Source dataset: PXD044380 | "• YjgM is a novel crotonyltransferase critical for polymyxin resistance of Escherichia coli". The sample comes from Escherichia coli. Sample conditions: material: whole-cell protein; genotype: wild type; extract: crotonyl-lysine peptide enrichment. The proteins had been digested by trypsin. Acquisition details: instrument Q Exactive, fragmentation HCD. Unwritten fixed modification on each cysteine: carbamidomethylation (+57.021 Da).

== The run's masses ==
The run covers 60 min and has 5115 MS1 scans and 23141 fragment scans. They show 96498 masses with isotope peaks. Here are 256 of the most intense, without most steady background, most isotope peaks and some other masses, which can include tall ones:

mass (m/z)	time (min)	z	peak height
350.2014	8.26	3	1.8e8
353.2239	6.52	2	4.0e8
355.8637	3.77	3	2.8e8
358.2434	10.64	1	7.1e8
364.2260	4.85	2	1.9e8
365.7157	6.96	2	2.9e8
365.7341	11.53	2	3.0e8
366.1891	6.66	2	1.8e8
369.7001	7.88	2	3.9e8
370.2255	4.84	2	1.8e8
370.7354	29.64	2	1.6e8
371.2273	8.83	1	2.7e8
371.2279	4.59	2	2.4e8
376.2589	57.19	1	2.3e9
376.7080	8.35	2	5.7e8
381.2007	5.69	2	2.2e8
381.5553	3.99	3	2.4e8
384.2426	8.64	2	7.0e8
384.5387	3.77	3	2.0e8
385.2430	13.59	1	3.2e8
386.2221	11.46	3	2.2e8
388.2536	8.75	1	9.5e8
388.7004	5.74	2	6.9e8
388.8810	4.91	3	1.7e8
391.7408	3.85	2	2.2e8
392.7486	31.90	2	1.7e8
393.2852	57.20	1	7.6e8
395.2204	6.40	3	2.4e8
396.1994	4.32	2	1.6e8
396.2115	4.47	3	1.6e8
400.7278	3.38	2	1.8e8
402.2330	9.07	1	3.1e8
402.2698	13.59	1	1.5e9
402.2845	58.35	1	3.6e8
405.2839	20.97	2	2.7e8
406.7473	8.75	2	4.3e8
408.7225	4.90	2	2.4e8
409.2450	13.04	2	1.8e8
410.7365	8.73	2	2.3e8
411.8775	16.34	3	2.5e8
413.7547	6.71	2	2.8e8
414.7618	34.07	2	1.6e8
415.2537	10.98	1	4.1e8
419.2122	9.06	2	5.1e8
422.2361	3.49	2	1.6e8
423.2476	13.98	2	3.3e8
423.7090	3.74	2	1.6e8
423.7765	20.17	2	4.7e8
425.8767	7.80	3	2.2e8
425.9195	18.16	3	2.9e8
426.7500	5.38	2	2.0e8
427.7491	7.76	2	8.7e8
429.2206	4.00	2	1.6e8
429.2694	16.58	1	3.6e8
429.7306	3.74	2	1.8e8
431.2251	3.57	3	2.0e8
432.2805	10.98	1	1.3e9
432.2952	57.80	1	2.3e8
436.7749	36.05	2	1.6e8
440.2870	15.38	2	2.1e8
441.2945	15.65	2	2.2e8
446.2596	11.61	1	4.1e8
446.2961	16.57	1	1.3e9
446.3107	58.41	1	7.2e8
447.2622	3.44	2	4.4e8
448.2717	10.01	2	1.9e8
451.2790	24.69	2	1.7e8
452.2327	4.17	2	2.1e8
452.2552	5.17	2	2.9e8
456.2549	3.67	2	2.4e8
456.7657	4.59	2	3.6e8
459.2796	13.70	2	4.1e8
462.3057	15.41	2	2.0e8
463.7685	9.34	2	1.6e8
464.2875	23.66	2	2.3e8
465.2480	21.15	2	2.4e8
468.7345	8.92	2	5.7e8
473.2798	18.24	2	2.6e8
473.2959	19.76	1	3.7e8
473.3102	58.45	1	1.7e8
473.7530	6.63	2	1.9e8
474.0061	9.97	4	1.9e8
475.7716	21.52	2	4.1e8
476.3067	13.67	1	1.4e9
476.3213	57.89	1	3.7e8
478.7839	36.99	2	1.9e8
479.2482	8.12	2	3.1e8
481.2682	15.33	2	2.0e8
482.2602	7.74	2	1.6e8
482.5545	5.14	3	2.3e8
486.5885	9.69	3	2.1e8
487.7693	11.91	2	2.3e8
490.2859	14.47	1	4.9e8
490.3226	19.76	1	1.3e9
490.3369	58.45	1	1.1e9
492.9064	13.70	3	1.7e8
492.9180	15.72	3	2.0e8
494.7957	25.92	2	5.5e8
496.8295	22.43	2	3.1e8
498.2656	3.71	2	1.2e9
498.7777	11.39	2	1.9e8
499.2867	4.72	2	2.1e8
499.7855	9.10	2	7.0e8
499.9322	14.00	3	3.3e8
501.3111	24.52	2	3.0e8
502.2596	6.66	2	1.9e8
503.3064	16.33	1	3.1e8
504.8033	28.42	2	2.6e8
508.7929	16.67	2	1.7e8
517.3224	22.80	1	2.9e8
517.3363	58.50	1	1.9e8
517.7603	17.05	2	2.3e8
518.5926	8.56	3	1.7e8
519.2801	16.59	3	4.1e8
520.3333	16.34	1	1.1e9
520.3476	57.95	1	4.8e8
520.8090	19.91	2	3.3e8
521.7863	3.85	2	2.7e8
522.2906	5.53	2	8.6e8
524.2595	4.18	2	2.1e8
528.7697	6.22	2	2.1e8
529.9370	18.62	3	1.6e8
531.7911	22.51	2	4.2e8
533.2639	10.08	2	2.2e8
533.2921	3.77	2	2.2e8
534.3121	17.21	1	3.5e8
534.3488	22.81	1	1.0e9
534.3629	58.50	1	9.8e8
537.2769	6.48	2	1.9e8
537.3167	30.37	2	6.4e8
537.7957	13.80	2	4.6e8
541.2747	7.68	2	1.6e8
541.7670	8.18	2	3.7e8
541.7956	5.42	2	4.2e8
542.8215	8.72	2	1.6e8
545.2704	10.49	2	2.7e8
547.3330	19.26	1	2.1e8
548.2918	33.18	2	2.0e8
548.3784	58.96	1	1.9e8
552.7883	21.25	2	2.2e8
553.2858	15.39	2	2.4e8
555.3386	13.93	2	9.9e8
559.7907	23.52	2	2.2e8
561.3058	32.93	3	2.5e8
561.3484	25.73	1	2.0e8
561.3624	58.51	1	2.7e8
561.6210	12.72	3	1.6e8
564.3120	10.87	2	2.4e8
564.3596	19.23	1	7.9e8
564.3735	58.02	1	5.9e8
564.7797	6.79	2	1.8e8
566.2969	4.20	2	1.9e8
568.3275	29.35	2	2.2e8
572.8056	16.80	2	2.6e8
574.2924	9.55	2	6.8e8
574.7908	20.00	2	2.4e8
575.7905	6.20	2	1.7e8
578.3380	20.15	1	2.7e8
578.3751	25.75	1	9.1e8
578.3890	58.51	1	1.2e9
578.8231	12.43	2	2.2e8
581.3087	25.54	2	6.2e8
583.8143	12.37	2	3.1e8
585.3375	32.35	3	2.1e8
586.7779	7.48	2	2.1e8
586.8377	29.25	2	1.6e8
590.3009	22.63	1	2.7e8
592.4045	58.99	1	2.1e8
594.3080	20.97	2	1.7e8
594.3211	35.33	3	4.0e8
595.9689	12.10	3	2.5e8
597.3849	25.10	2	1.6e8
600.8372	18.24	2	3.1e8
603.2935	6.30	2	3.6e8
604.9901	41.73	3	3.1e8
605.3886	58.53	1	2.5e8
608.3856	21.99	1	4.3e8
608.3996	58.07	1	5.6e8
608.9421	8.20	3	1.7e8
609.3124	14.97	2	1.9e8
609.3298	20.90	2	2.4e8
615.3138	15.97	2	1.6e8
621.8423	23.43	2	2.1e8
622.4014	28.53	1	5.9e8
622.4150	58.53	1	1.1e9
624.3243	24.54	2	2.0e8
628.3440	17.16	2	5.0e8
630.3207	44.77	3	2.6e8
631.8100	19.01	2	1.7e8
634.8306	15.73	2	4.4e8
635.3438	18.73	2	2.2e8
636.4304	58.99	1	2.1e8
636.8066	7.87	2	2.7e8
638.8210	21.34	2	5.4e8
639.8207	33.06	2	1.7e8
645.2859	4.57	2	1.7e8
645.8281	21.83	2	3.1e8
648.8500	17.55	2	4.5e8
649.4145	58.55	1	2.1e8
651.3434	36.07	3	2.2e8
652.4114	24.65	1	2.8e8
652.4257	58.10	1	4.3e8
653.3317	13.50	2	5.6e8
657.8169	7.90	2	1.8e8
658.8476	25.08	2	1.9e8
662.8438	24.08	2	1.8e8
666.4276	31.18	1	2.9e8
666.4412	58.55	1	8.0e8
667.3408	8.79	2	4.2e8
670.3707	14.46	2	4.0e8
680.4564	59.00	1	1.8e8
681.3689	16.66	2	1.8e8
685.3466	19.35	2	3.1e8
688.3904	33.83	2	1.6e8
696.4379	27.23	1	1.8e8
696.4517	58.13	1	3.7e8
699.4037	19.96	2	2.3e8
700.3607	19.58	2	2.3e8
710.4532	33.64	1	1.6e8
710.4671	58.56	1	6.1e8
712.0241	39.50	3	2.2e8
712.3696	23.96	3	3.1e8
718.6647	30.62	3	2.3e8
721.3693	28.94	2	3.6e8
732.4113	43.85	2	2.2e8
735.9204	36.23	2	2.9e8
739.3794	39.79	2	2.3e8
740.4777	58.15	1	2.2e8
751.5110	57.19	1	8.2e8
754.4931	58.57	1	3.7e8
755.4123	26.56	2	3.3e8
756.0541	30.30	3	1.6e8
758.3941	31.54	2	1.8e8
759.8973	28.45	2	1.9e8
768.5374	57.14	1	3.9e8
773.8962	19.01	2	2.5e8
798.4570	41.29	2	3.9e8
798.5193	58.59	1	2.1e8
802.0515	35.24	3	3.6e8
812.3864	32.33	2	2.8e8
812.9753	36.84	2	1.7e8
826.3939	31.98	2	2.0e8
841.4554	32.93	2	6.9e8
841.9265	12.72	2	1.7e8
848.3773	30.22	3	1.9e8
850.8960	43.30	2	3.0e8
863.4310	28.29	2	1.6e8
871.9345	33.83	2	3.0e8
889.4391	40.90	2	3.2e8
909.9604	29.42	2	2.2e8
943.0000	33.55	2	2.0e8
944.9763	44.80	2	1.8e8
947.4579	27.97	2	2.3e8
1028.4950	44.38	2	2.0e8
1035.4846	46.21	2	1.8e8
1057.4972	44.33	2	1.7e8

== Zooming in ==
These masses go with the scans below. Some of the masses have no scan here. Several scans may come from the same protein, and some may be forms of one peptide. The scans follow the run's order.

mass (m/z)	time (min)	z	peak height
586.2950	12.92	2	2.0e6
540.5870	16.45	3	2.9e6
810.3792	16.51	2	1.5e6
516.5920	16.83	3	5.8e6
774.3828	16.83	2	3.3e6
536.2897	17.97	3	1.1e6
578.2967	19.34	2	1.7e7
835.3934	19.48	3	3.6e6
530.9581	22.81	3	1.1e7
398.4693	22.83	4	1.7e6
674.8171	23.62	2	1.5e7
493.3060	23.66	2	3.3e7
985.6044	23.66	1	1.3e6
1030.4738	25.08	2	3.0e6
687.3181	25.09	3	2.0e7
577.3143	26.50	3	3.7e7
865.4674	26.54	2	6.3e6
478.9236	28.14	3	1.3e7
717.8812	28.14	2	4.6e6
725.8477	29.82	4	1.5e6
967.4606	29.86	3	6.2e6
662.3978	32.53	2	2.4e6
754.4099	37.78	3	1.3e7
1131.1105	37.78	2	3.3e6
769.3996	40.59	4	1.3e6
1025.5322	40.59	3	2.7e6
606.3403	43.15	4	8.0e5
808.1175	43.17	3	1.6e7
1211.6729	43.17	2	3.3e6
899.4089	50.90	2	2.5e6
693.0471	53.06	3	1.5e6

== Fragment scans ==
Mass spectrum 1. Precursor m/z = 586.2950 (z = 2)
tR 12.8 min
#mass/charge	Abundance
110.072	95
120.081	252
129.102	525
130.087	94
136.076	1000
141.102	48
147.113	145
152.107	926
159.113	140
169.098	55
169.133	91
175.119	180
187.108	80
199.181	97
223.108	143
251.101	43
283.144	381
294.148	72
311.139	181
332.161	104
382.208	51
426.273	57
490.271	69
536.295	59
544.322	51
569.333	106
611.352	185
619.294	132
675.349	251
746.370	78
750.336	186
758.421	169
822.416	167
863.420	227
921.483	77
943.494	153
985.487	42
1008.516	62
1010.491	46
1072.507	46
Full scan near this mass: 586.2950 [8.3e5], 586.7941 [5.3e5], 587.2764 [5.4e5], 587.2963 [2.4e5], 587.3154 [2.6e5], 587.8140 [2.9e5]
Proposed peptide: VSYFGQK[Crotonyl]M[Oxidation]K
Est. probability: 0.99
Runners-up: none close
Fragment annotation:
136.076,Imm-Y
129.102,y1-H2O
120.081,Imm-F
675.349,y5
611.352,y5-CH4SO
758.421,y6-CH4SO
822.416,y6
147.113,y1
159.113,a2
332.161,b3-H2O
130.087,y1-NH3
187.108,b2
921.483,y7-CH4SO
294.148,y2
490.271,y3
1008.516,y8-CH4SO
426.273,y3-CH4SO
169.098,b2-H2O
382.208,internal-GQK[Crotonyl]
1072.507,y8
985.487,y7

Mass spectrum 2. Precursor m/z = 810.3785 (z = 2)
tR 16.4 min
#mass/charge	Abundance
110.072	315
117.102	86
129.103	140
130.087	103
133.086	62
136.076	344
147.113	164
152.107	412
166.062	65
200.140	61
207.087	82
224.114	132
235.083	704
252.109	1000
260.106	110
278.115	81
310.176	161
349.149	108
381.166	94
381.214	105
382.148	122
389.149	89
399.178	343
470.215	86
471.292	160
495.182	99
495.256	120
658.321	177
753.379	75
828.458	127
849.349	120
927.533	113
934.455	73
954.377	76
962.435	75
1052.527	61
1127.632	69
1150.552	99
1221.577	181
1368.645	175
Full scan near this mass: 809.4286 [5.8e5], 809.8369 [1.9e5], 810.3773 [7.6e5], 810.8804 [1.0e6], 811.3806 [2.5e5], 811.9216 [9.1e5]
Proposed peptide: NHFASEYIYNAYK
Est. probability: 0.99
Runners-up: none close
Fragment annotation:
252.109,b2
235.083,b2-NH3
136.076,Imm-Y
399.178,b3
110.072,Imm-H
1221.577,y10
658.321,y5
1368.645,y11
147.113,y1
310.176,y2
129.103,y1-H2O
224.114,a2
382.148,b3-NH3
495.256,y4
849.349,b7
349.149,internal-YNA
381.214,y3
130.087,y1-NH3
1150.552,y9
381.166,b3-H2O
470.215,b4
278.115,internal-YN
962.435,b8

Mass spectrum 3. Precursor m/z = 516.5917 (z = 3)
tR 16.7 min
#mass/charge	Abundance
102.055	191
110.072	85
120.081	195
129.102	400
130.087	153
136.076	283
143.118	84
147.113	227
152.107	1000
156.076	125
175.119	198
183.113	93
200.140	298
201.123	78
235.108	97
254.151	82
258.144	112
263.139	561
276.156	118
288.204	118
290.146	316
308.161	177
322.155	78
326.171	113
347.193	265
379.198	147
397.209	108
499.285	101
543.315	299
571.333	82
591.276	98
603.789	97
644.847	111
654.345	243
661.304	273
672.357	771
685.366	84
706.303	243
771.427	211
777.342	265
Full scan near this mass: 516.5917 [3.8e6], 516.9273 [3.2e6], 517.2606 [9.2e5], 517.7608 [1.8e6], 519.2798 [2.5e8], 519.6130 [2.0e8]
Proposed peptide: AKDFEDAVEK[Crotonyl]AEK
Est. probability: 0.99
Runners-up: none close
Fragment annotation:
672.357,y5
129.102,y1-H2O
543.315,y4
200.140,b2
347.193,y3
777.342,b7
654.345,y5-H2O
706.303,b6
147.113,y1
771.427,y6
120.081,Imm-F
102.055,Imm-E
308.161,internal-EK[Crotonyl]-H2O
130.087,y1-NH3
379.198,internal-EK[Crotonyl]A-H2O
276.156,y2
326.171,internal-EK[Crotonyl]
258.144,y2-H2O
397.209,internal-EK[Crotonyl]A
591.276,b5
183.113,b2-NH3

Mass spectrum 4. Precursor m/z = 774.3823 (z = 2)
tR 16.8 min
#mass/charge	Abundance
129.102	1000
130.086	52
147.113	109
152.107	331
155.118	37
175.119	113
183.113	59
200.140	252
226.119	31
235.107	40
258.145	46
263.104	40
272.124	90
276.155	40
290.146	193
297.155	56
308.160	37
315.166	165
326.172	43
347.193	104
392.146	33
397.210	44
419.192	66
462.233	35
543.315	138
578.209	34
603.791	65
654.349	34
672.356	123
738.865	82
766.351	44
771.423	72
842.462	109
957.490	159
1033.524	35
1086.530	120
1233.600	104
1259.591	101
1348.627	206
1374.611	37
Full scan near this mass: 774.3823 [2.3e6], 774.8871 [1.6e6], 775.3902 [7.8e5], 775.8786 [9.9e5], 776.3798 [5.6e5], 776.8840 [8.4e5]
The same neutral mass as scan 3, in a different charge state and at about the same time. Recurring here: scan 3's b2, y1, y2, y3, y4, y5 and y6.
Proposed peptide: AKDFEDAVEK[Crotonyl]AEK
Est. probability: 0.99
Runners-up: none close
Fragment annotation:
129.102,y1-H2O
200.140,b2
1348.627,y11
315.166,b3
957.490,y8
543.315,y4
672.356,y5
1086.530,y9
147.113,y1
842.462,y7
1233.600,y10
347.193,y3
738.865,y12(2+)
771.423,y6
183.113,b2-NH3
297.155,b3-H2O
130.086,y1-NH3
258.145,y2-H2O
397.210,internal-EK[Crotonyl]A
326.172,internal-EK[Crotonyl]
276.155,y2
263.104,internal-DF
235.107,internal-DF-CO
308.160,internal-EK[Crotonyl]-H2O
462.233,b4
654.349,y5-H2O
392.146,internal-DFE

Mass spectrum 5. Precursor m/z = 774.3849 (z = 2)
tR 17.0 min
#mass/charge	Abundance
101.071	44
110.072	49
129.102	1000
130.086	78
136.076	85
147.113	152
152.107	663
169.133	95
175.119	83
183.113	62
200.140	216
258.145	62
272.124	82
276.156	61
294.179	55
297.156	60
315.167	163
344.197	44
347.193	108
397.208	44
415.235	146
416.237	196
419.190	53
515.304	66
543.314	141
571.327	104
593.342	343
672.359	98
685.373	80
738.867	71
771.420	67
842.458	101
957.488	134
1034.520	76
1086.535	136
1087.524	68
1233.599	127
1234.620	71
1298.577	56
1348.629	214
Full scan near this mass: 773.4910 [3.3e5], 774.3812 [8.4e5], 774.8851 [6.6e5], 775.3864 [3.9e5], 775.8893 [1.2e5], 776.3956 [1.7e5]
Same neutral mass as scan 3, at another charge and at about the same time. Shared peaks include that scan's b2, y1, y2, y3, y4, y5 and y6.
Proposed peptide: AKDFEDAVEK[Crotonyl]AEK
Est. probability: 0.99
Runners-up: none close
Fragment annotation:
129.102,y1-H2O
200.140,b2
1348.629,y11
315.167,b3
147.113,y1
543.314,y4
1086.535,y9
957.488,y8
1233.599,y10
347.193,y3
842.458,y7
672.359,y5
130.086,y1-NH3
738.867,y12(2+)
771.420,y6
183.113,b2-NH3
258.145,y2-H2O
276.156,y2
297.156,b3-H2O
397.208,internal-EK[Crotonyl]A

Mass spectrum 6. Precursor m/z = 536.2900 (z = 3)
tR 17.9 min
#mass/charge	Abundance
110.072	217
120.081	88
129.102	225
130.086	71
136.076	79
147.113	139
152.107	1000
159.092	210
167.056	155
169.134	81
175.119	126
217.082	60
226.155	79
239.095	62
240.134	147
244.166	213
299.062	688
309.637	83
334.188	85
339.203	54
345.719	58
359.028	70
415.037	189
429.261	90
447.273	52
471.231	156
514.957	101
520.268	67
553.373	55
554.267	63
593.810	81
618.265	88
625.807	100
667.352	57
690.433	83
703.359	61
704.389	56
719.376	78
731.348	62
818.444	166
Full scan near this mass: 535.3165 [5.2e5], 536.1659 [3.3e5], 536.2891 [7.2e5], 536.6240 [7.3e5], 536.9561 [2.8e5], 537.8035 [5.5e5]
Proposed peptide: RAENM[Oxidation]LWHK[Crotonyl]LPK
Est. probability: 0.99
Runners-up: none close
Fragment annotation:
129.102,y1-H2O
110.072,Imm-H
244.166,y2
159.092,Imm-W
471.231,b4
147.113,y1
514.957,p-CH4SO(3+)
625.807,b9(2+)
618.265,b5
309.637,b5(2+)
690.433,y5
226.155,y2-H2O
130.086,y1-NH3
520.268,internal-WHK[Crotonyl]
554.267,b5-CH4SO
731.348,b6
703.359,a6
345.719,y5(2+)
667.352,b6-CH4SO
553.373,y4
447.273,internal-HK[Crotonyl]L

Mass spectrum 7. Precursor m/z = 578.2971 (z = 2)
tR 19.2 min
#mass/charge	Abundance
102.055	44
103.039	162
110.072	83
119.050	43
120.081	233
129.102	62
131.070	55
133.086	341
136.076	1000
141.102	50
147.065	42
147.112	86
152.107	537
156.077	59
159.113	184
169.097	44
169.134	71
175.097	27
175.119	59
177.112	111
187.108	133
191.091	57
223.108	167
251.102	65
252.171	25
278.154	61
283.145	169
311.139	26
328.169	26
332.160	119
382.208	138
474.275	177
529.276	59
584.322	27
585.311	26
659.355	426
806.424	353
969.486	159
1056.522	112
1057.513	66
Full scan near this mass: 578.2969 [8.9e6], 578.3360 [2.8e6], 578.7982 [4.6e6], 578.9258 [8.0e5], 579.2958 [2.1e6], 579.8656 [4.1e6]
Against scan 1, the neutral mass is about 16.00 Da lighter. The peaks in common include that scan's b2 and y1. Shifted by that mass: scan 1's y2 to 278.154, y3 to 474.275, y5 to 659.355, y6 to 806.424, y7 to 969.486.
Proposed peptide: VSYFGQK[Crotonyl]MK
Est. probability: 0.99
Runners-up: none close
Fragment annotation:
136.076,Imm-Y
659.355,y5
806.424,y6
120.081,Imm-F
159.113,a2
474.275,y3
283.145,internal-YF-CO
223.108,internal-SY-CO
969.486,y7
382.208,internal-GQK[Crotonyl]
187.108,b2
332.160,b3-H2O
1056.522,y8
147.112,y1
251.102,internal-SY
129.102,y1-H2O
278.154,y2
529.276,internal-FGQK[Crotonyl]
169.097,b2-H2O
584.322,y4-H2O
585.311,y4-NH3
328.169,internal-K[Crotonyl]M
311.139,internal-YF

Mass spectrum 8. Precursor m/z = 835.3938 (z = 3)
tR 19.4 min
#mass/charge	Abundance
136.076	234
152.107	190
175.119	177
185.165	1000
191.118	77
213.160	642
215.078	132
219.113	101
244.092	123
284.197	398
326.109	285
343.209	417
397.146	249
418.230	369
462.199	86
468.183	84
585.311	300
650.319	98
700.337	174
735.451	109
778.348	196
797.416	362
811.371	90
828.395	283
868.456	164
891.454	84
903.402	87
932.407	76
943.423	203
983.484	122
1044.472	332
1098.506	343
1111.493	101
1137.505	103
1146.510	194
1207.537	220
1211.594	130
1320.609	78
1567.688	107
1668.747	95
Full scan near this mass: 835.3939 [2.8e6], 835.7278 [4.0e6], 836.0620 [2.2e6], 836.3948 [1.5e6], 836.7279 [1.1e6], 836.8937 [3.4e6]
Proposed peptide: LVAMGGIGHTSCLYTDQDNQPAR
Est. probability: 0.99
Runners-up: none close
Fragment annotation:
185.165,a2
213.160,b2
343.209,y3
284.197,b3
1044.472,y9
585.311,y5
828.395,y7
136.076,Imm-Y
1207.537,y10
943.423,y8
1146.510,y21(2+)
175.119,y1
700.337,y6
244.092,internal-DQ
1567.688,y13
1137.505,y21-H2O(2+)
811.371,y7-NH3
903.402,y15(2+)
462.199,internal-TSCL
1320.609,y11

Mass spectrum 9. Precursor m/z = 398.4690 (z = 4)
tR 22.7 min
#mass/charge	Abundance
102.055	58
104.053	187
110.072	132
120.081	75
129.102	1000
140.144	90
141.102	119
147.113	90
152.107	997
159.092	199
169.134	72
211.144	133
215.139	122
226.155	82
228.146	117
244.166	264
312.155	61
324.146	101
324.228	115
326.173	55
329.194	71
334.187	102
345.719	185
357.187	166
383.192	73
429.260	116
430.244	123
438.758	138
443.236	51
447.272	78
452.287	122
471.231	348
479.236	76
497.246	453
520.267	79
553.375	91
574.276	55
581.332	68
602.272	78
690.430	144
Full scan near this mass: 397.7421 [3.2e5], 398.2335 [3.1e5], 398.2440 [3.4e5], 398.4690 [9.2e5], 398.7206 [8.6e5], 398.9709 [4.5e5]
Against scan 6, the neutral mass is about 16.00 Da lighter. The peaks in common include scan 6's b4, y1, y2, y4, y5 and y5(2+). Shifted by that mass: scan 6's b5 to 602.272.
Proposed peptide: RAENMLWHK[Crotonyl]LPK
Est. probability: 0.99
Runners-up: none close
Fragment annotation:
129.102,y1-H2O
471.231,b4
244.166,y2
159.092,Imm-W
104.053,Imm-M
345.719,y5(2+)
357.187,b3
690.430,y5
438.758,y6(2+)
110.072,Imm-H
430.244,y6-NH3(2+)
228.146,b2
553.375,y4
147.113,y1
226.155,y2-H2O
520.267,internal-WHK[Crotonyl]
602.272,b5
447.272,internal-HK[Crotonyl]L
329.194,a3
102.055,Imm-E
574.276,a5
443.236,a4

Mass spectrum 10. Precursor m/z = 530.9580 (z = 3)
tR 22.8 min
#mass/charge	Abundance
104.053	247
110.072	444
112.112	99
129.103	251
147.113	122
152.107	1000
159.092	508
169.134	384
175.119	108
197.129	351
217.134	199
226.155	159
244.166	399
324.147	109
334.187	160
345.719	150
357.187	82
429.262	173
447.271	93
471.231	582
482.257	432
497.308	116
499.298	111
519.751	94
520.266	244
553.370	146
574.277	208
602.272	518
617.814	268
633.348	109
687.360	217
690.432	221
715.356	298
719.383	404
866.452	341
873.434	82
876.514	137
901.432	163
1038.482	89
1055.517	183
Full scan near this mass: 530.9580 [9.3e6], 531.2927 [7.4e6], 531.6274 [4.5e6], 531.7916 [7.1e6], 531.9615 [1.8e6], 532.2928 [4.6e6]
The same neutral mass as scan 9, at another charge and at about the same time. The peaks in common include scan 9's b3, b4, b5, y1, y2, y4, y5 and y5(2+).
Proposed peptide: RAENMLWHK[Crotonyl]LPK
Est. probability: 0.99
Runners-up: none close
Fragment annotation:
471.231,b4
602.272,b5
159.092,Imm-W
110.072,Imm-H
244.166,y2
715.356,b6
617.814,b9(2+)
129.103,y1-H2O
104.053,Imm-M
520.266,internal-WHK[Crotonyl]
690.432,y5
687.360,a6
574.277,a5
901.432,b7
334.187,internal-HK[Crotonyl]
226.155,y2-H2O
345.719,y5(2+)
553.370,y4
876.514,y6
147.113,y1
633.348,internal-LWHK[Crotonyl]
324.147,internal-WH
519.751,b8(2+)
447.271,internal-HK[Crotonyl]L
357.187,b3

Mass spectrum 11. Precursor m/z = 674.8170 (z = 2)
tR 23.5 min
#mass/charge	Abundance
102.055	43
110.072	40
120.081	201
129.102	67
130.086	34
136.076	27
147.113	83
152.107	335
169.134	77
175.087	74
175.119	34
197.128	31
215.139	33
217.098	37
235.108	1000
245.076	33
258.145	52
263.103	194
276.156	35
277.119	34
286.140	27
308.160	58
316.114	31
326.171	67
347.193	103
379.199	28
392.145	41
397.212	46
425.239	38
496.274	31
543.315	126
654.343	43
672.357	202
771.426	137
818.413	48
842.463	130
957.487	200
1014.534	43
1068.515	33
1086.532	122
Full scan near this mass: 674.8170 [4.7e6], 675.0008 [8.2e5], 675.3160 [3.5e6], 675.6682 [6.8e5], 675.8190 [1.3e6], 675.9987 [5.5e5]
Relative to scan 4, this peptide measures about 199.13 Da lighter. Shared peaks include scan 4's y2, y3, y4, y5, y6, y7, y8 and y9. Shifted by that mass: that scan's b4 to 263.103 (b2 here).
Proposed peptide: DFEDAVEK[Crotonyl]AEK
Est. probability: 0.99
Runners-up: none close
Fragment annotation:
235.108,a2
672.357,y5
120.081,Imm-F
957.487,y8
263.103,b2
771.426,y6
842.463,y7
543.315,y4
1086.532,y9
347.193,y3
147.113,y1
326.171,internal-EK[Crotonyl]
129.102,y1-H2O
308.160,internal-EK[Crotonyl]-H2O
258.145,y2-H2O
102.055,Imm-E
654.343,y5-H2O
392.145,b3
425.239,internal-VEK[Crotonyl]
276.156,y2
130.086,y1-NH3
277.119,internal-FE
1068.515,y9-H2O
245.076,internal-ED
316.114,internal-EDA
496.274,internal-AVEK[Crotonyl]
286.140,internal-DAV

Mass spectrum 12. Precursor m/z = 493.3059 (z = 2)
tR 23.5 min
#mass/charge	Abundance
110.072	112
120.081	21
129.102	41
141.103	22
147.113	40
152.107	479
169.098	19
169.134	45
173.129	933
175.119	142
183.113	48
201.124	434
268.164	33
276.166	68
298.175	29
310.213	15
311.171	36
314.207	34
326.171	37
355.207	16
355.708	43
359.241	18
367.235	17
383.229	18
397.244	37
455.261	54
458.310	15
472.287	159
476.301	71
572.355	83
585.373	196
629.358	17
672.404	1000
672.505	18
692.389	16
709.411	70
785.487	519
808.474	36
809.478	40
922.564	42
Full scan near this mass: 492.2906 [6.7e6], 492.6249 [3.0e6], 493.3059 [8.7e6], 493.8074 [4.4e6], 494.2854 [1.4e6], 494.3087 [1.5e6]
Proposed peptide: SLISLK[Crotonyl]TR
Est. probability: 0.99
Runners-up: none close
Fragment annotation:
672.404,y5
173.129,a2
785.487,y6
201.124,b2
585.373,y4
472.287,y3
175.119,y1
276.166,y2
455.261,y3-NH3
183.113,b2-H2O
397.244,b7-H2O(2+)
314.207,b3
298.175,internal-K[Crotonyl]T
383.229,b4-H2O
310.213,internal-LK[Crotonyl]

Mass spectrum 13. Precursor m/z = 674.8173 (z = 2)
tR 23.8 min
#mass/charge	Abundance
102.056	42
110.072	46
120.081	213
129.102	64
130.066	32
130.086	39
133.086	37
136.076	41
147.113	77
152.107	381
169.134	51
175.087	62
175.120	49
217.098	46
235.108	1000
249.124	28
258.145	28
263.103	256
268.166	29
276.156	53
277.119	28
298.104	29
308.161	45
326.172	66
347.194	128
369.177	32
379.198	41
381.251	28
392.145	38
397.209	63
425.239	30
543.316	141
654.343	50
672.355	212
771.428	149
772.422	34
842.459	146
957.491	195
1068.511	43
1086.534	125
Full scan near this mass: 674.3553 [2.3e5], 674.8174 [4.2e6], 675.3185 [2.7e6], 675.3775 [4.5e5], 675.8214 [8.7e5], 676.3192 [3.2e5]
The same precursor as scan 11 and at about the same time. Shared peaks include scan 11's y2, y3, y4, y5, y6, y7, y8 and y9.
Proposed peptide: DFEDAVEK[Crotonyl]AEK
Est. probability: 0.99
Runners-up: none close
Fragment annotation:
235.108,a2
263.103,b2
120.081,Imm-F
672.355,y5
957.491,y8
771.428,y6
842.459,y7
543.316,y4
347.194,y3
1086.534,y9
147.113,y1
326.172,internal-EK[Crotonyl]
129.102,y1-H2O
397.209,internal-EK[Crotonyl]A
276.156,y2
654.343,y5-H2O
308.161,internal-EK[Crotonyl]-H2O
102.056,Imm-E
379.198,internal-EK[Crotonyl]A-H2O
130.086,y1-NH3
392.145,b3
425.239,internal-VEK[Crotonyl]
268.166,internal-K[Crotonyl]A
258.145,y2-H2O
249.124,internal-FE-CO
277.119,internal-FE

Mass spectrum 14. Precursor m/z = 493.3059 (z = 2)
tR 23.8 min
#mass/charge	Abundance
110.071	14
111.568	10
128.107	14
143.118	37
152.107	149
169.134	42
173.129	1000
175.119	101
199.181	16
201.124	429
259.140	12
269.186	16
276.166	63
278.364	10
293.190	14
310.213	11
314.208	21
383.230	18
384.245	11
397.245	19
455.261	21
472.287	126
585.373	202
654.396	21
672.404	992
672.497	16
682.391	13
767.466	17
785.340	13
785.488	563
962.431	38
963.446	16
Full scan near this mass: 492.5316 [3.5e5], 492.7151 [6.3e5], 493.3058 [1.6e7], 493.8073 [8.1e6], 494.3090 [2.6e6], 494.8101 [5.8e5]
The same precursor as scan 12 and at about the same time. Recurring here: that scan's b2, b3, y1, y2, y3, y4, y5 and y6.
Proposed peptide: SLISLK[Crotonyl]TR
Est. probability: 0.99
Runners-up: none close
Fragment annotation:
173.129,a2
672.404,y5
785.488,y6
201.124,b2
585.373,y4
472.287,y3
175.119,y1
276.166,y2
654.396,y5-H2O
314.208,b3
455.261,y3-NH3
397.245,b7-H2O(2+)
383.230,b4-H2O
293.190,y4(2+)
259.140,y2-NH3
310.213,internal-LK[Crotonyl]
384.245,y6-H2O(2+)

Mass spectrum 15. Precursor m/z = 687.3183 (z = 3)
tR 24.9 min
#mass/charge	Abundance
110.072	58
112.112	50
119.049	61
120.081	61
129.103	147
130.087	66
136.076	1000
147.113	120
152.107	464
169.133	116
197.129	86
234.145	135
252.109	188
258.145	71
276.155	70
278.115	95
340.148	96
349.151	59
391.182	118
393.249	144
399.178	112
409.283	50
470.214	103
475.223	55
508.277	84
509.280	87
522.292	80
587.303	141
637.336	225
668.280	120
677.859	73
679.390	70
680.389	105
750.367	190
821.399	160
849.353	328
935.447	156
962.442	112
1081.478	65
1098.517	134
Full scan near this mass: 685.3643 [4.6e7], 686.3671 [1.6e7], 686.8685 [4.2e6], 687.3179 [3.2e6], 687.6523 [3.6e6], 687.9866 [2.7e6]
Relative to scan 2, the neutral mass is about 440.19 Da heavier. Recurring here: that scan's b2, b3, b4, b7, b8 and y1. Moved by the same mass: scan 2's y2 to 750.367 (y5 here), y3 to 821.399 (y6 here), y4 to 935.447 (y7 here), y5 to 1098.517 (y8 here).
Proposed peptide: NHFASEYIYNAYK[Crotonyl]DEK
Est. probability: 0.99
Runners-up: none close
Fragment annotation:
136.076,Imm-Y
849.353,b7
750.367,y5
252.109,b2
821.399,y6
935.447,y7
129.103,y1-H2O
587.303,y4
1098.517,y8
668.280,b6-H2O
147.113,y1
391.182,y3
399.178,b3
962.442,b8
470.214,b4
278.115,internal-YN
258.145,y2-H2O
276.155,y2
130.087,y1-NH3
1081.478,y8-NH3
120.081,Imm-F
349.151,internal-YNA
110.072,Imm-H

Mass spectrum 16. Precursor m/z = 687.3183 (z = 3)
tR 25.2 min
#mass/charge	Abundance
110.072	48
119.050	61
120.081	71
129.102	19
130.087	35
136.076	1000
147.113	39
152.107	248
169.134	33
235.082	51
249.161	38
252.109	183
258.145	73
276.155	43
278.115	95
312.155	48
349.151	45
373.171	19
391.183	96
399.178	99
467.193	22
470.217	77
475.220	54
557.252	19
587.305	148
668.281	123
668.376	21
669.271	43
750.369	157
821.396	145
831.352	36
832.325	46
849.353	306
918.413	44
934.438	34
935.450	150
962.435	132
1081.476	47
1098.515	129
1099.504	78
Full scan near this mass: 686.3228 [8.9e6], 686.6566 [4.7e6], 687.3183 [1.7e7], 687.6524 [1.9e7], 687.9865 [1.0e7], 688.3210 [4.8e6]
The same precursor as scan 15 and at about the same time. Shared peaks include that scan's y1, y2, y3, y4, y5, y6, y7 and y8.
Proposed peptide: NHFASEYIYNAYK[Crotonyl]DEK
Est. probability: 0.99
Runners-up: none close
Fragment annotation:
136.076,Imm-Y
849.353,b7
252.109,b2
750.369,y5
935.450,y7
587.305,y4
821.396,y6
962.435,b8
1098.515,y8
668.281,b6-H2O
399.178,b3
391.183,y3
278.115,internal-YN
470.217,b4
258.145,y2-H2O
120.081,Imm-F
475.220,internal-YK[Crotonyl]D
235.082,b2-NH3
312.155,internal-K[Crotonyl]D
110.072,Imm-H
1081.476,y8-NH3
832.325,b7-NH3
349.151,internal-YNA
918.413,y7-NH3
669.271,b6-NH3
276.155,y2
147.113,y1
831.352,b7-H2O
130.087,y1-NH3
934.438,a8
557.252,b5
129.102,y1-H2O
373.171,y3-H2O

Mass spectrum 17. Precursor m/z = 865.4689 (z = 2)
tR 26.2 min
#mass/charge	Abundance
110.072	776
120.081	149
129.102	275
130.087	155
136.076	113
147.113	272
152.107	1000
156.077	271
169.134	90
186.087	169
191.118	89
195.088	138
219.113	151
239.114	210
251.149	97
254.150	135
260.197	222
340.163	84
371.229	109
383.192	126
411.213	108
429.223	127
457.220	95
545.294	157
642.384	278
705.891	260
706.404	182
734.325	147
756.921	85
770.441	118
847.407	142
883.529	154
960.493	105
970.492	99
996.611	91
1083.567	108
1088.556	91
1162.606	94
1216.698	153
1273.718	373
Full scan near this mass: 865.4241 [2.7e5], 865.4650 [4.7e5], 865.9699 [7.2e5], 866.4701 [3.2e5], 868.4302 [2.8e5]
Proposed peptide: FATHGGYLLQGK[Crotonyl]ELK
Est. probability: 0.99
Runners-up: none close
Fragment annotation:
110.072,Imm-H
1273.718,y11
642.384,y5
129.102,y1-H2O
147.113,y1
705.891,y12(2+)
260.197,y2
239.114,internal-TH
186.087,internal-QG
130.087,y1-NH3
883.529,y7
1216.698,y10
219.113,b2
120.081,Imm-F
734.325,b7
847.407,b8
195.088,internal-HG
254.150,internal-GK[Crotonyl]
429.223,a4
383.192,internal-GK[Crotonyl]E
770.441,y6
136.076,Imm-Y
371.229,y3-H2O
960.493,b9
457.220,b4
996.611,y8
1088.556,b10
191.118,a2

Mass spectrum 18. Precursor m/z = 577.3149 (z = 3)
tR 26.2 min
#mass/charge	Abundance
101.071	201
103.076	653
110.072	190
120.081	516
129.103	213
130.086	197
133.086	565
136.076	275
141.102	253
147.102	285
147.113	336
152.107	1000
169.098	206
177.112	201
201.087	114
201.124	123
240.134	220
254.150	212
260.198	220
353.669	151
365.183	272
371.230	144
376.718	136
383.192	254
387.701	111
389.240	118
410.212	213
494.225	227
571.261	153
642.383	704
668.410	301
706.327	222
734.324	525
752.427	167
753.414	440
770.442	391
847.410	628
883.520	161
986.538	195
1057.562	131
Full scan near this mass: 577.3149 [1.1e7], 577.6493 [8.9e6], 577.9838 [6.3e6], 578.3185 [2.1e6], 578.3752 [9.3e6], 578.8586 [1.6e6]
The same neutral mass as scan 17, at another charge and at about the same time. The peaks in common include that scan's b7, b8, y1, y2, y5, y6 and y7.
Proposed peptide: FATHGGYLLQGK[Crotonyl]ELK
Est. probability: 0.99
Runners-up: none close
Fragment annotation:
642.383,y5
847.410,b8
734.324,b7
120.081,Imm-F
753.414,y6-NH3
770.442,y6
147.113,y1
136.076,Imm-Y
365.183,internal-GK[Crotonyl]E-H2O
383.192,internal-GK[Crotonyl]E
706.327,a7
260.198,y2
129.103,y1-H2O
254.150,internal-GK[Crotonyl]
101.071,Imm-Q
130.086,y1-NH3
110.072,Imm-H
752.427,y6-H2O
883.520,y7
571.261,b6
371.230,y3-H2O
376.718,y6-H2O(2+)
389.240,y3

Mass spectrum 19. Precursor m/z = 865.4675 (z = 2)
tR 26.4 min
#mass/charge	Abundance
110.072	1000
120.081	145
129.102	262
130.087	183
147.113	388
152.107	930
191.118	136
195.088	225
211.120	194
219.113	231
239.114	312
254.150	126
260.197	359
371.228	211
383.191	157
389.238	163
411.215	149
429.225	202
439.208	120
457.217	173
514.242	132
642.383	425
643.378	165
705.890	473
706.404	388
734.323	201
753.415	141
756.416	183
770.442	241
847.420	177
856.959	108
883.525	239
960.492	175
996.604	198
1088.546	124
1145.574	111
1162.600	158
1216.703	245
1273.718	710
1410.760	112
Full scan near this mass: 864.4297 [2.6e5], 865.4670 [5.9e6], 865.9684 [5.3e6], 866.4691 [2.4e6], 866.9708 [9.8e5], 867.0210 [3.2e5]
Same neutral mass as scan 18, in a different charge state and at about the same time. Shared peaks include scan 18's b7, b8, y1, y2, y3, y5, y6 and y7.
Proposed peptide: FATHGGYLLQGK[Crotonyl]ELK
Est. probability: 0.99
Runners-up: none close
Fragment annotation:
110.072,Imm-H
1273.718,y11
705.890,y12(2+)
642.383,y5
147.113,y1
260.197,y2
239.114,internal-TH
129.102,y1-H2O
1216.703,y10
770.442,y6
883.525,y7
219.113,b2
195.088,internal-HG
371.228,y3-H2O
429.225,a4
734.323,b7
996.604,y8
211.120,internal-TH-CO
756.416,y13(2+)
130.087,y1-NH3
847.420,b8
960.492,b9
457.217,b4
389.238,y3
383.191,internal-GK[Crotonyl]E
120.081,Imm-F
753.415,y6-NH3
191.118,a2
514.242,b5
254.150,internal-GK[Crotonyl]
1088.546,b10
439.208,b4-H2O
1410.760,y12
1145.574,b11
856.959,p-NH3(2+)

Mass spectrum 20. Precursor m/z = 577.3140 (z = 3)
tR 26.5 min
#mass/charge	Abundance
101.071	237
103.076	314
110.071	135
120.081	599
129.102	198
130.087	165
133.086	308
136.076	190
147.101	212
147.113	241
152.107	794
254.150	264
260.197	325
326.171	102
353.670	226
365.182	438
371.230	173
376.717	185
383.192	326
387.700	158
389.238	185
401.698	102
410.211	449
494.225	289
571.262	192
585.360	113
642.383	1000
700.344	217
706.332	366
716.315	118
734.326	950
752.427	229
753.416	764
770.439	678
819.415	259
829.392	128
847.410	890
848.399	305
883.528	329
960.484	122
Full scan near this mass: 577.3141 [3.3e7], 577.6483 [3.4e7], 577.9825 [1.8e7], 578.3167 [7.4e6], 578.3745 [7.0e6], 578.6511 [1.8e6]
The same neutral mass as scan 19, at another charge and at about the same time. Shared peaks include that scan's b7, b8, y1, y2, y3, y5, y6 and y7.
Proposed peptide: FATHGGYLLQGK[Crotonyl]ELK
Est. probability: 0.99
Runners-up: none close
Fragment annotation:
642.383,y5
734.326,b7
847.410,b8
753.416,y6-NH3
770.439,y6
120.081,Imm-F
365.182,internal-GK[Crotonyl]E-H2O
706.332,a7
883.528,y7
383.192,internal-GK[Crotonyl]E
260.197,y2
254.150,internal-GK[Crotonyl]
819.415,a8
147.113,y1
101.071,Imm-Q
752.427,y6-H2O
129.102,y1-H2O
571.262,b6
136.076,Imm-Y
389.238,y3
376.717,y6-H2O(2+)
371.230,y3-H2O
130.087,y1-NH3
110.071,Imm-H
829.392,b8-H2O
716.315,b7-H2O
585.360,y4
326.171,internal-K[Crotonyl]E

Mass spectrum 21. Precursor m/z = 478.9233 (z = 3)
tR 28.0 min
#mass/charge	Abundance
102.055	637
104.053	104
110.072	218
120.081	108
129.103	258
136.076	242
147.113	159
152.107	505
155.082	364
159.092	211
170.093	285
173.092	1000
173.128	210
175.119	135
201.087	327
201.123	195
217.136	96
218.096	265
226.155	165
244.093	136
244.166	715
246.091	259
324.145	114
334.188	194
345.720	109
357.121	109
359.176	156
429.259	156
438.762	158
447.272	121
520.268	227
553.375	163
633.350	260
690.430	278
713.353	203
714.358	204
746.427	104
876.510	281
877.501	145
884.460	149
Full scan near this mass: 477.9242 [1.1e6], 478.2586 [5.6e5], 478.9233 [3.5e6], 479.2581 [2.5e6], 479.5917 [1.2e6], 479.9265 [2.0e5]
Relative to scan 9, the neutral mass is about 156.10 Da lighter. The peaks in common include scan 9's y1, y2, y4, y5, y5(2+) and y6(2+). Moved by the same mass: scan 9's b3 to 201.087 (b2 here).
Proposed peptide: AENMLWHK[Crotonyl]LPK
Est. probability: 0.99
Runners-up: none close
Fragment annotation:
173.092,a2
244.166,y2
102.055,Imm-E
201.087,b2
876.510,y6
690.430,y5
633.350,internal-LWHK[Crotonyl]
129.103,y1-H2O
520.268,internal-WHK[Crotonyl]
110.072,Imm-H
159.092,Imm-W
226.155,y2-H2O
553.375,y4
147.113,y1
438.762,y6(2+)
359.176,internal-NML
447.272,internal-HK[Crotonyl]L
345.720,y5(2+)
104.053,Imm-M

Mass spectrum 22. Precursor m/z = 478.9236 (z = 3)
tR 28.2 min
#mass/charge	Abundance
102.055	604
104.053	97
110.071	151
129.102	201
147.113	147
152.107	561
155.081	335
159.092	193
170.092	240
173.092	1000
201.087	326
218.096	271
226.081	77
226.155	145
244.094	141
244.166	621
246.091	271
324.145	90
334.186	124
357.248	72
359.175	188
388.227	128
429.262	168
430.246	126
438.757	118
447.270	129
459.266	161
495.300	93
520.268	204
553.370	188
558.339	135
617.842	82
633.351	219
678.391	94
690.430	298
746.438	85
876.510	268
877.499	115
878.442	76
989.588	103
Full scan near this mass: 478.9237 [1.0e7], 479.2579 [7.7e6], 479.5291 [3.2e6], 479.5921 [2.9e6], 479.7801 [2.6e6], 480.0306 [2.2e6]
Same precursor as scan 21 and at about the same time. Shared peaks include scan 21's b2, y1, y2, y4, y5, y6 and y6(2+).
Proposed peptide: AENMLWHK[Crotonyl]LPK
Est. probability: 0.99
Runners-up: none close
Fragment annotation:
173.092,a2
244.166,y2
102.055,Imm-E
201.087,b2
690.430,y5
218.096,internal-NM-CO
246.091,internal-NM
876.510,y6
633.351,internal-LWHK[Crotonyl]
520.268,internal-WHK[Crotonyl]
129.102,y1-H2O
159.092,Imm-W
359.175,internal-NML
553.370,y4
110.071,Imm-H
147.113,y1
226.155,y2-H2O
244.094,internal-EN
447.270,internal-HK[Crotonyl]L
430.246,y6-NH3(2+)
334.186,internal-HK[Crotonyl]
438.757,y6(2+)
989.588,y7
104.053,Imm-M
495.300,y7(2+)
324.145,internal-WH
617.842,y9(2+)
226.081,internal-EN-H2O
357.248,y3

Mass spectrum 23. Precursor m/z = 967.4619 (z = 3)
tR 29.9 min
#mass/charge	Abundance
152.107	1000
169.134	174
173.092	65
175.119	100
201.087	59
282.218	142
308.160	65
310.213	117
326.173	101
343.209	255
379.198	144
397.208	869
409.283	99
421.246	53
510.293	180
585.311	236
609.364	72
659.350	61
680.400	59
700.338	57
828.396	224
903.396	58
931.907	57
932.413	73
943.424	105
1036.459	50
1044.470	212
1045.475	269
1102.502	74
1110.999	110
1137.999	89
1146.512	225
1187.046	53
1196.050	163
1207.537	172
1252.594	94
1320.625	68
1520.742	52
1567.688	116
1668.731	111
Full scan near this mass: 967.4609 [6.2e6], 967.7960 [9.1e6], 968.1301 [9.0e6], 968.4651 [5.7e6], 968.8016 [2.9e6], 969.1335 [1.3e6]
Compared with scan 8, the neutral mass is about 396.20 Da heavier. The peaks in common include that scan's y7, y8, y9, y10, y11, y13, y15(2+) and y21(2+). Moved by the same mass: scan 8's b2 to 609.364 (b5 here), b3 to 680.400 (b6 here).
Proposed peptide: AEK[Crotonyl]LVAMGGIGHTSCLYTDQDNQPAR
Est. probability: 0.99
Runners-up: none close
Fragment annotation:
397.208,b3
1045.475,y19(2+)
343.209,y3
585.311,y5
1146.512,y21(2+)
828.396,y7
1044.470,y9
510.293,b4
1207.537,y10
1196.050,y22(2+)
379.198,b3-H2O
282.218,internal-K[Crotonyl]L-CO
310.213,internal-K[Crotonyl]L
1567.688,y13
1668.731,y14
1110.999,y20(2+)
943.424,y8
326.173,internal-EK[Crotonyl]
175.119,y1
409.283,internal-K[Crotonyl]LV
1252.594,y23(2+)
1137.999,y21-NH3(2+)
932.413,y16(2+) isotope
609.364,b5
1320.625,y11
308.160,internal-EK[Crotonyl]-H2O
173.092,a2
201.087,b2
680.400,b6
903.396,y15(2+)
931.907,y16(2+)
700.338,y6
1187.046,y22-H2O(2+)
1036.459,y19-H2O(2+)

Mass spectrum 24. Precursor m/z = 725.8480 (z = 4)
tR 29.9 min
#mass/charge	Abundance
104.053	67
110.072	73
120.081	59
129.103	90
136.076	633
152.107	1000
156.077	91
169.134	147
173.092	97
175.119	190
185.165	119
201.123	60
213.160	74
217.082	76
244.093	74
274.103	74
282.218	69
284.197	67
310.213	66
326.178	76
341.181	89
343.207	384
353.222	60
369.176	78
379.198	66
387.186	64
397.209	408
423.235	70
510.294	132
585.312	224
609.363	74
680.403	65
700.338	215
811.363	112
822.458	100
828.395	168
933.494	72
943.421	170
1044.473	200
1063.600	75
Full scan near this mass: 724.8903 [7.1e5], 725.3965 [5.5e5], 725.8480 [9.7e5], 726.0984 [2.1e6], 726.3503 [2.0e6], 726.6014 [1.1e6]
The same neutral mass as scan 23, at another charge and at about the same time. The peaks in common include scan 23's b6, y1, y3, y5, y6, y7, y8 and y9.
Proposed peptide: AEK[Crotonyl]LVAMGGIGHTSCLYTDQDNQPAR
Est. probability: 0.90
Runners-up: none close
Fragment annotation:
136.076,Imm-Y
397.209,b3
343.207,y3
585.312,y5
700.338,y6
1044.473,y9
175.119,y1
943.421,y8
828.395,y7
510.294,b4
185.165,internal-LV-CO
811.363,y7-NH3
173.092,a2
217.082,internal-TD
244.093,internal-DQ
609.363,b5
213.160,internal-LV
110.072,Imm-H
282.218,internal-K[Crotonyl]L-CO
104.053,Imm-M
284.197,internal-LVA
379.198,b3-H2O
310.213,internal-K[Crotonyl]L
680.403,b6

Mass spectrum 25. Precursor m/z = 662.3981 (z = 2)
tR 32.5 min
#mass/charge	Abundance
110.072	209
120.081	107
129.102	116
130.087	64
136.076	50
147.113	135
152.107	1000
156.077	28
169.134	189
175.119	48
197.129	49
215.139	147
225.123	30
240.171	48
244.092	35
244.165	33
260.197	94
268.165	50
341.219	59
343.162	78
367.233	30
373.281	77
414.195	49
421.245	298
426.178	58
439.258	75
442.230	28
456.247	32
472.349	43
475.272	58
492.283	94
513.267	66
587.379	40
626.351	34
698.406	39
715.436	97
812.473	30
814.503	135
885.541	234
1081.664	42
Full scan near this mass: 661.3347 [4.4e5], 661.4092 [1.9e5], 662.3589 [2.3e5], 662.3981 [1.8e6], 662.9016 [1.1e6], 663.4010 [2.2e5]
Proposed peptide: ELK[Crotonyl]AVQDVILK
Est. probability: 0.99
Runners-up: none close
Fragment annotation:
421.245,b3-H2O
885.541,y8
215.139,a2
147.113,y1
814.503,y7
129.102,y1-H2O
715.436,y6
492.283,b4-H2O
260.197,y2
343.162,internal-VQD
373.281,y3
439.258,b3
130.087,y1-NH3
472.349,y4
1081.664,y9
587.379,y5
698.406,y6-NH3
456.247,internal-QDVI
225.123,b2-H2O
367.233,internal-K[Crotonyl]AV
442.230,internal-VQDV

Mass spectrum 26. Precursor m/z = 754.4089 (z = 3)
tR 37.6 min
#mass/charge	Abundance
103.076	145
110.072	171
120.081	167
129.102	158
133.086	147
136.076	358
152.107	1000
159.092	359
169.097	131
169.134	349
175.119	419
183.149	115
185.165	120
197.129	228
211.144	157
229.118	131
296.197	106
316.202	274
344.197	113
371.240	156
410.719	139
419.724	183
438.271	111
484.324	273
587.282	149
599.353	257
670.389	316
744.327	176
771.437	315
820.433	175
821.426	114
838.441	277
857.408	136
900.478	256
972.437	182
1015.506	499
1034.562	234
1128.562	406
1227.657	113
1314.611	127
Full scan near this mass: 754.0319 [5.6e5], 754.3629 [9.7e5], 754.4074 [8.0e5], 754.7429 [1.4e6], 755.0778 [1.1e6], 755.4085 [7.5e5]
Proposed peptide: PAIGVGAGNTPVVIDETADIK[Crotonyl]R
Est. probability: 0.90
Runners-up: none close
Fragment annotation:
1015.506,y8
175.119,y1
670.389,y5
771.437,y6
838.441,b10
484.324,y3
599.353,y4
900.478,y7
1034.562,b12
820.433,b10-H2O
371.240,y2
169.097,b2
1227.657,y10
438.271,b5
296.197,internal-PVV

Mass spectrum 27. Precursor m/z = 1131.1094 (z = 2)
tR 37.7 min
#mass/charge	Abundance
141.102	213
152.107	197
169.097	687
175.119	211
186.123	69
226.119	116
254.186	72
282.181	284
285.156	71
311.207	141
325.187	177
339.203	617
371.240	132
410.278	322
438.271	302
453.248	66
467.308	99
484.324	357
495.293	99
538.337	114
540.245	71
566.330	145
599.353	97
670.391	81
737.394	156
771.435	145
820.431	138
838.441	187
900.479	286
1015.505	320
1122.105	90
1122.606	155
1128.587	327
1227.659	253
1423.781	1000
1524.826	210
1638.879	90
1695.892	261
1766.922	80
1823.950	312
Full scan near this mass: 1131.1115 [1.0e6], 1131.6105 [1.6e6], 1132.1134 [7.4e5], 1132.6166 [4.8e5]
The same neutral mass as scan 26, at another charge and at about the same time. The peaks in common include scan 26's y2, y3, y4, y5, y6, y7, y8 and y10.
Proposed peptide: PAIGVGAGNTPVVIDETADIK[Crotonyl]R
Est. probability: 0.90
Runners-up: none close
Fragment annotation:
1423.781,y12
169.097,b2
339.203,b4
484.324,y3
1128.587,y9
410.278,a5
1015.505,y8
1823.950,y17
438.271,b5
900.479,y7
282.181,b3
1695.892,y15
1227.659,y10
141.102,a2
175.119,y1
1524.826,y13
838.441,b10
737.394,b9
1122.606,p-NH3(2+)
771.435,y6
566.330,b7
311.207,a4
820.431,b10-H2O
371.240,y2
538.337,a7
495.293,b6
599.353,y4
1122.105,p-H2O(2+)
1638.879,y14
670.391,y5
1766.922,y16
254.186,a3
285.156,internal-GVGA

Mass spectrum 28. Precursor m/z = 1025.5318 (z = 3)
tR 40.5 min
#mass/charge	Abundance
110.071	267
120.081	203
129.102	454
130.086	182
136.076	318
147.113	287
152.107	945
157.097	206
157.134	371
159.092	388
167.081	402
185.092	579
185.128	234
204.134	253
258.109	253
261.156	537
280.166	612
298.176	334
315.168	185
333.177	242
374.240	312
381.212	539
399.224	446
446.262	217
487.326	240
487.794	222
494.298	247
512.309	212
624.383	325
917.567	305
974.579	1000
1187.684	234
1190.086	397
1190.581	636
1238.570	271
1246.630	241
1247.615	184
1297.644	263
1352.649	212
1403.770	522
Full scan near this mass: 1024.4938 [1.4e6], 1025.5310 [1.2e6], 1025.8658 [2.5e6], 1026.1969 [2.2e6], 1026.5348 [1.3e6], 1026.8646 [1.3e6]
Proposed peptide: LAPSLTLGCGSWGGNSISENVGPK[Crotonyl]HLINK
Est. probability: 0.90
Runners-up: none close
Fragment annotation:
974.579,y8
1190.581,y22(2+) isotope
280.166,internal-PSL-H2O
185.092,internal-PS
261.156,y2
1403.770,y12
129.102,y1-H2O
399.224,internal-PSLT
167.081,internal-PS-H2O
1190.086,y22(2+)
159.092,Imm-W
157.134,a2
298.176,internal-PSL
624.383,y5
374.240,y3
917.567,y7
147.113,y1
110.071,Imm-H
1246.630,y23(2+)
487.326,y4
1187.684,y10
185.128,b2
487.794,y8(2+)
512.309,internal-PSLTL
157.097,internal-VG
315.168,internal-NSI
130.086,y1-NH3

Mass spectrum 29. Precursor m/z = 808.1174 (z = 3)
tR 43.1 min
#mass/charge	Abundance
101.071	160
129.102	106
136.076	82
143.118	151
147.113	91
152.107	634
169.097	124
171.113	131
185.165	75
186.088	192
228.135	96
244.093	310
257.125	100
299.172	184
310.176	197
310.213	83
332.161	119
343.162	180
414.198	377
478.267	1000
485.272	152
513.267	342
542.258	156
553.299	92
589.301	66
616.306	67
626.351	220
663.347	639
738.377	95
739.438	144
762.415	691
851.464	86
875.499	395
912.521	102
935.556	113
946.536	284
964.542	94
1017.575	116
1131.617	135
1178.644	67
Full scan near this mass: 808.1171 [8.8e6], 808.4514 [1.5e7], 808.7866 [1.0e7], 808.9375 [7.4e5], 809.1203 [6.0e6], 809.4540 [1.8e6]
Proposed peptide: AVQDVILK[Crotonyl]N[Deamidated]GALNAAIVGQPAYK
Est. probability: 0.90
Runners-up: none close
Fragment annotation:
478.267,y4
762.415,y7
663.347,y6
875.499,y8
414.198,b4
513.267,b5
244.093,internal-QD
946.536,y9
626.351,b6
310.176,y2
186.088,internal-NA
299.172,b3
343.162,internal-VQD
101.071,Imm-Q
485.272,a5
143.118,a2
739.438,b7
1131.617,y11
171.113,b2
169.097,internal-PA
332.161,internal-PAY
1017.575,y10
935.556,b8
129.102,y1-H2O
257.125,internal-NAA
228.135,internal-VQ
147.113,y1
310.213,internal-LK[Crotonyl]
136.076,Imm-Y
1178.644,b11
589.301,y5-NH3

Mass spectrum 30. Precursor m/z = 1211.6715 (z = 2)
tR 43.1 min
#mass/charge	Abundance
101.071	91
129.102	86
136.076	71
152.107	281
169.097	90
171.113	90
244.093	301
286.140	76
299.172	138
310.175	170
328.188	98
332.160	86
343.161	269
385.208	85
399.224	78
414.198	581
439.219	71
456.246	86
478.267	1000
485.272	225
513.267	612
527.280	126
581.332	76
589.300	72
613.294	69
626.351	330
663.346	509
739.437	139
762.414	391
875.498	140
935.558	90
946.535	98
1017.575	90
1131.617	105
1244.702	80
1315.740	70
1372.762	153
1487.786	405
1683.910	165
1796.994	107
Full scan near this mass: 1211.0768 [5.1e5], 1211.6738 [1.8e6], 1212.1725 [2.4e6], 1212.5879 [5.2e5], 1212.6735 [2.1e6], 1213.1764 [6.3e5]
Same neutral mass as scan 29, in a different charge state and at about the same time. The peaks in common include that scan's y2, y4, y6, y7, y8, y9, y10 and y11.
Proposed peptide: AVQDVILK[Crotonyl]N[Deamidated]GALNAAIVGQPAYK
Est. probability: 0.90
Runners-up: none close
Fragment annotation:
478.267,y4
513.267,b5
414.198,b4
663.346,y6
1487.786,y15
762.414,y7
626.351,b6
244.093,internal-QD
343.161,internal-VQD
485.272,a5
310.175,y2
1683.910,y16
1372.762,y14
875.498,y8
739.437,b7
299.172,b3
1796.994,y17
1131.617,y11
328.188,internal-DVI
946.535,y9
101.071,Imm-Q
935.558,b8
171.113,b2
169.097,internal-PA
1017.575,y10
332.160,internal-PAY
456.246,internal-QDVI
129.102,y1-H2O
1244.702,y12
589.300,y5-NH3
136.076,Imm-Y
1315.740,y13

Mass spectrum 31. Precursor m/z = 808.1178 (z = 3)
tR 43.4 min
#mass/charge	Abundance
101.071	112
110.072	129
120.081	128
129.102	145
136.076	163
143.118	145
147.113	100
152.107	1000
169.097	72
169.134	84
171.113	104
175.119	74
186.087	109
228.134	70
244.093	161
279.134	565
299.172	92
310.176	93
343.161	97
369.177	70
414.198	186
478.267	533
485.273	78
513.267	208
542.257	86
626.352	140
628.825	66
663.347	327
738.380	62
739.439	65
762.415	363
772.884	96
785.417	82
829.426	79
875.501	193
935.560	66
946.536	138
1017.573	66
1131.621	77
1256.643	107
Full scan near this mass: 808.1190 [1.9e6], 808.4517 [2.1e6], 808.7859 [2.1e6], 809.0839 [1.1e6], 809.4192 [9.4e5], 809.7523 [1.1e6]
The same precursor as scan 29 and at about the same time. Recurring here: that scan's y2, y4, y6, y7, y8, y9, y10 and y11.
Proposed peptide: AVQDVILK[Crotonyl]N[Deamidated]GALNAAIVGQPAYK
Est. probability: 0.80
Runners-up: AVQDVILK[Crotonyl]NGALNAAIVGQPAYK selected as M+1 (prob. 0.05)
Fragment annotation (first sequence):
478.267,y4
762.415,y7
663.347,y6
513.267,b5
875.501,y8
414.198,b4
136.076,Imm-Y
244.093,internal-QD
129.102,y1-H2O
143.118,a2
626.352,b6
946.536,y9
101.071,Imm-Q
186.087,internal-NA
171.113,b2
147.113,y1
343.161,internal-VQD
310.176,y2
299.172,b3
485.273,a5
1131.621,y11
169.097,internal-PA
228.134,internal-VQ
369.177,internal-K[Crotonyl]N[Deamidated]G
935.560,b8
1017.573,y10
739.439,b7

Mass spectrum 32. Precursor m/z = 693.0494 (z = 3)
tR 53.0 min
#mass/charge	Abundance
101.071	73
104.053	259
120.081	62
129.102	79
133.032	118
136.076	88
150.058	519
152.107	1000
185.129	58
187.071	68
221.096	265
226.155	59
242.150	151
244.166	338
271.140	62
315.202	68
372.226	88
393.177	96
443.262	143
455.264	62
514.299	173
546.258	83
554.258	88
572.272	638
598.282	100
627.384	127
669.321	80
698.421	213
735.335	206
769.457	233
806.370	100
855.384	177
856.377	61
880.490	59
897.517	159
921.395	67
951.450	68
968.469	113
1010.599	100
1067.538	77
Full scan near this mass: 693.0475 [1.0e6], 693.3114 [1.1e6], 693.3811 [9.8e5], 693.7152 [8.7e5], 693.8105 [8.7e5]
Proposed peptide: DATNK[Crotonyl]AADIVLQAAIAAGAPK
Est. probability: 0.99
Runners-up: none close
Fragment annotation:
244.166,y2
769.457,y9
698.421,y8
855.384,b8
514.299,y6
897.517,y10
443.262,y5
627.384,y7
968.469,b9
1010.599,y11
598.282,b5
372.226,y4
669.321,b6
129.102,y1-H2O
1067.538,b10
101.071,Imm-Q
187.071,b2
315.202,y3
951.450,b9-NH3
271.140,internal-QAA
880.490,y10-NH3
226.155,y2-H2O

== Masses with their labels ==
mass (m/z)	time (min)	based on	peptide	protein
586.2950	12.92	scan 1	VSYFGQK[Crotonyl]M[Oxidation]K	adhE
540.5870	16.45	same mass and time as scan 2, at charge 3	NHFASEYIYNAYK	adhE
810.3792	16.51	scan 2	NHFASEYIYNAYK	adhE
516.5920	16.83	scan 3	AKDFEDAVEK[Crotonyl]AEK	adhE
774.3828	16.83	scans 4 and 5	AKDFEDAVEK[Crotonyl]AEK	adhE
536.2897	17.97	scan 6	RAENM[Oxidation]LWHK[Crotonyl]LPK	adhE
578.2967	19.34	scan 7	VSYFGQK[Crotonyl]MK	adhE
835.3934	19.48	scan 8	LVAMGGIGHTSCLYTDQDNQPAR	adhE
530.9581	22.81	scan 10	RAENMLWHK[Crotonyl]LPK	adhE
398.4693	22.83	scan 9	RAENMLWHK[Crotonyl]LPK	adhE
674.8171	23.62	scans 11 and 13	DFEDAVEK[Crotonyl]AEK	adhE
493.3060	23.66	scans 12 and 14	SLISLK[Crotonyl]TR	adhE
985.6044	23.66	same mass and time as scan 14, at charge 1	SLISLK[Crotonyl]TR	adhE
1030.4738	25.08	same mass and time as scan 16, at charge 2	NHFASEYIYNAYK[Crotonyl]DEK	adhE
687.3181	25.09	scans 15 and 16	NHFASEYIYNAYK[Crotonyl]DEK	adhE
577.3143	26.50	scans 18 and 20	FATHGGYLLQGK[Crotonyl]ELK	adhE
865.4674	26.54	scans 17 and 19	FATHGGYLLQGK[Crotonyl]ELK	adhE
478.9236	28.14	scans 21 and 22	AENMLWHK[Crotonyl]LPK	adhE
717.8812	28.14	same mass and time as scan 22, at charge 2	AENMLWHK[Crotonyl]LPK	adhE
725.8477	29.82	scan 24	AEK[Crotonyl]LVAMGGIGHTSCLYTDQDNQPAR	adhE
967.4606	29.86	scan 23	AEK[Crotonyl]LVAMGGIGHTSCLYTDQDNQPAR	adhE
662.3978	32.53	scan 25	ELK[Crotonyl]AVQDVILK	adhE
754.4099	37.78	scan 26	PAIGVGAGNTPVVIDETADIK[Crotonyl]R	adhE
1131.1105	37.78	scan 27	PAIGVGAGNTPVVIDETADIK[Crotonyl]R	adhE
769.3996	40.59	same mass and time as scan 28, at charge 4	LAPSLTLGCGSWGGNSISENVGPK[Crotonyl]HLINK	adhE
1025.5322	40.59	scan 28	LAPSLTLGCGSWGGNSISENVGPK[Crotonyl]HLINK	adhE
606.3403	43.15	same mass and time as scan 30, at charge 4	AVQDVILK[Crotonyl]N[Deamidated]GALNAAIVGQPAYK	adhE
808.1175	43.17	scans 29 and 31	AVQDVILK[Crotonyl]N[Deamidated]GALNAAIVGQPAYK	adhE
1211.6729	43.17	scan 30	AVQDVILK[Crotonyl]N[Deamidated]GALNAAIVGQPAYK	adhE
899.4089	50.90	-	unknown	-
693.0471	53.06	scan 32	DATNK[Crotonyl]AADIVLQAAIAAGAPK	adhE

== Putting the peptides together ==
- Scans 1, 2, 3, 4, 5, 6, 7, 8, 9, 10, 11, 12, 13, 14, 15, 16, 17, 18, 19, 20, 21, 22, 23, 24, 25, 26, 27, 28, 29, 30, 31 and 32: 16 peptides of Bifunctional aldehyde-alcohol dehydrogenase AdhE (adhE, P0A9Q8). These scans cover residues 69-84, 124-131, 144-164, 208-229, 266-303, 346-390, 413-441 and 447-458 of its 891 residues.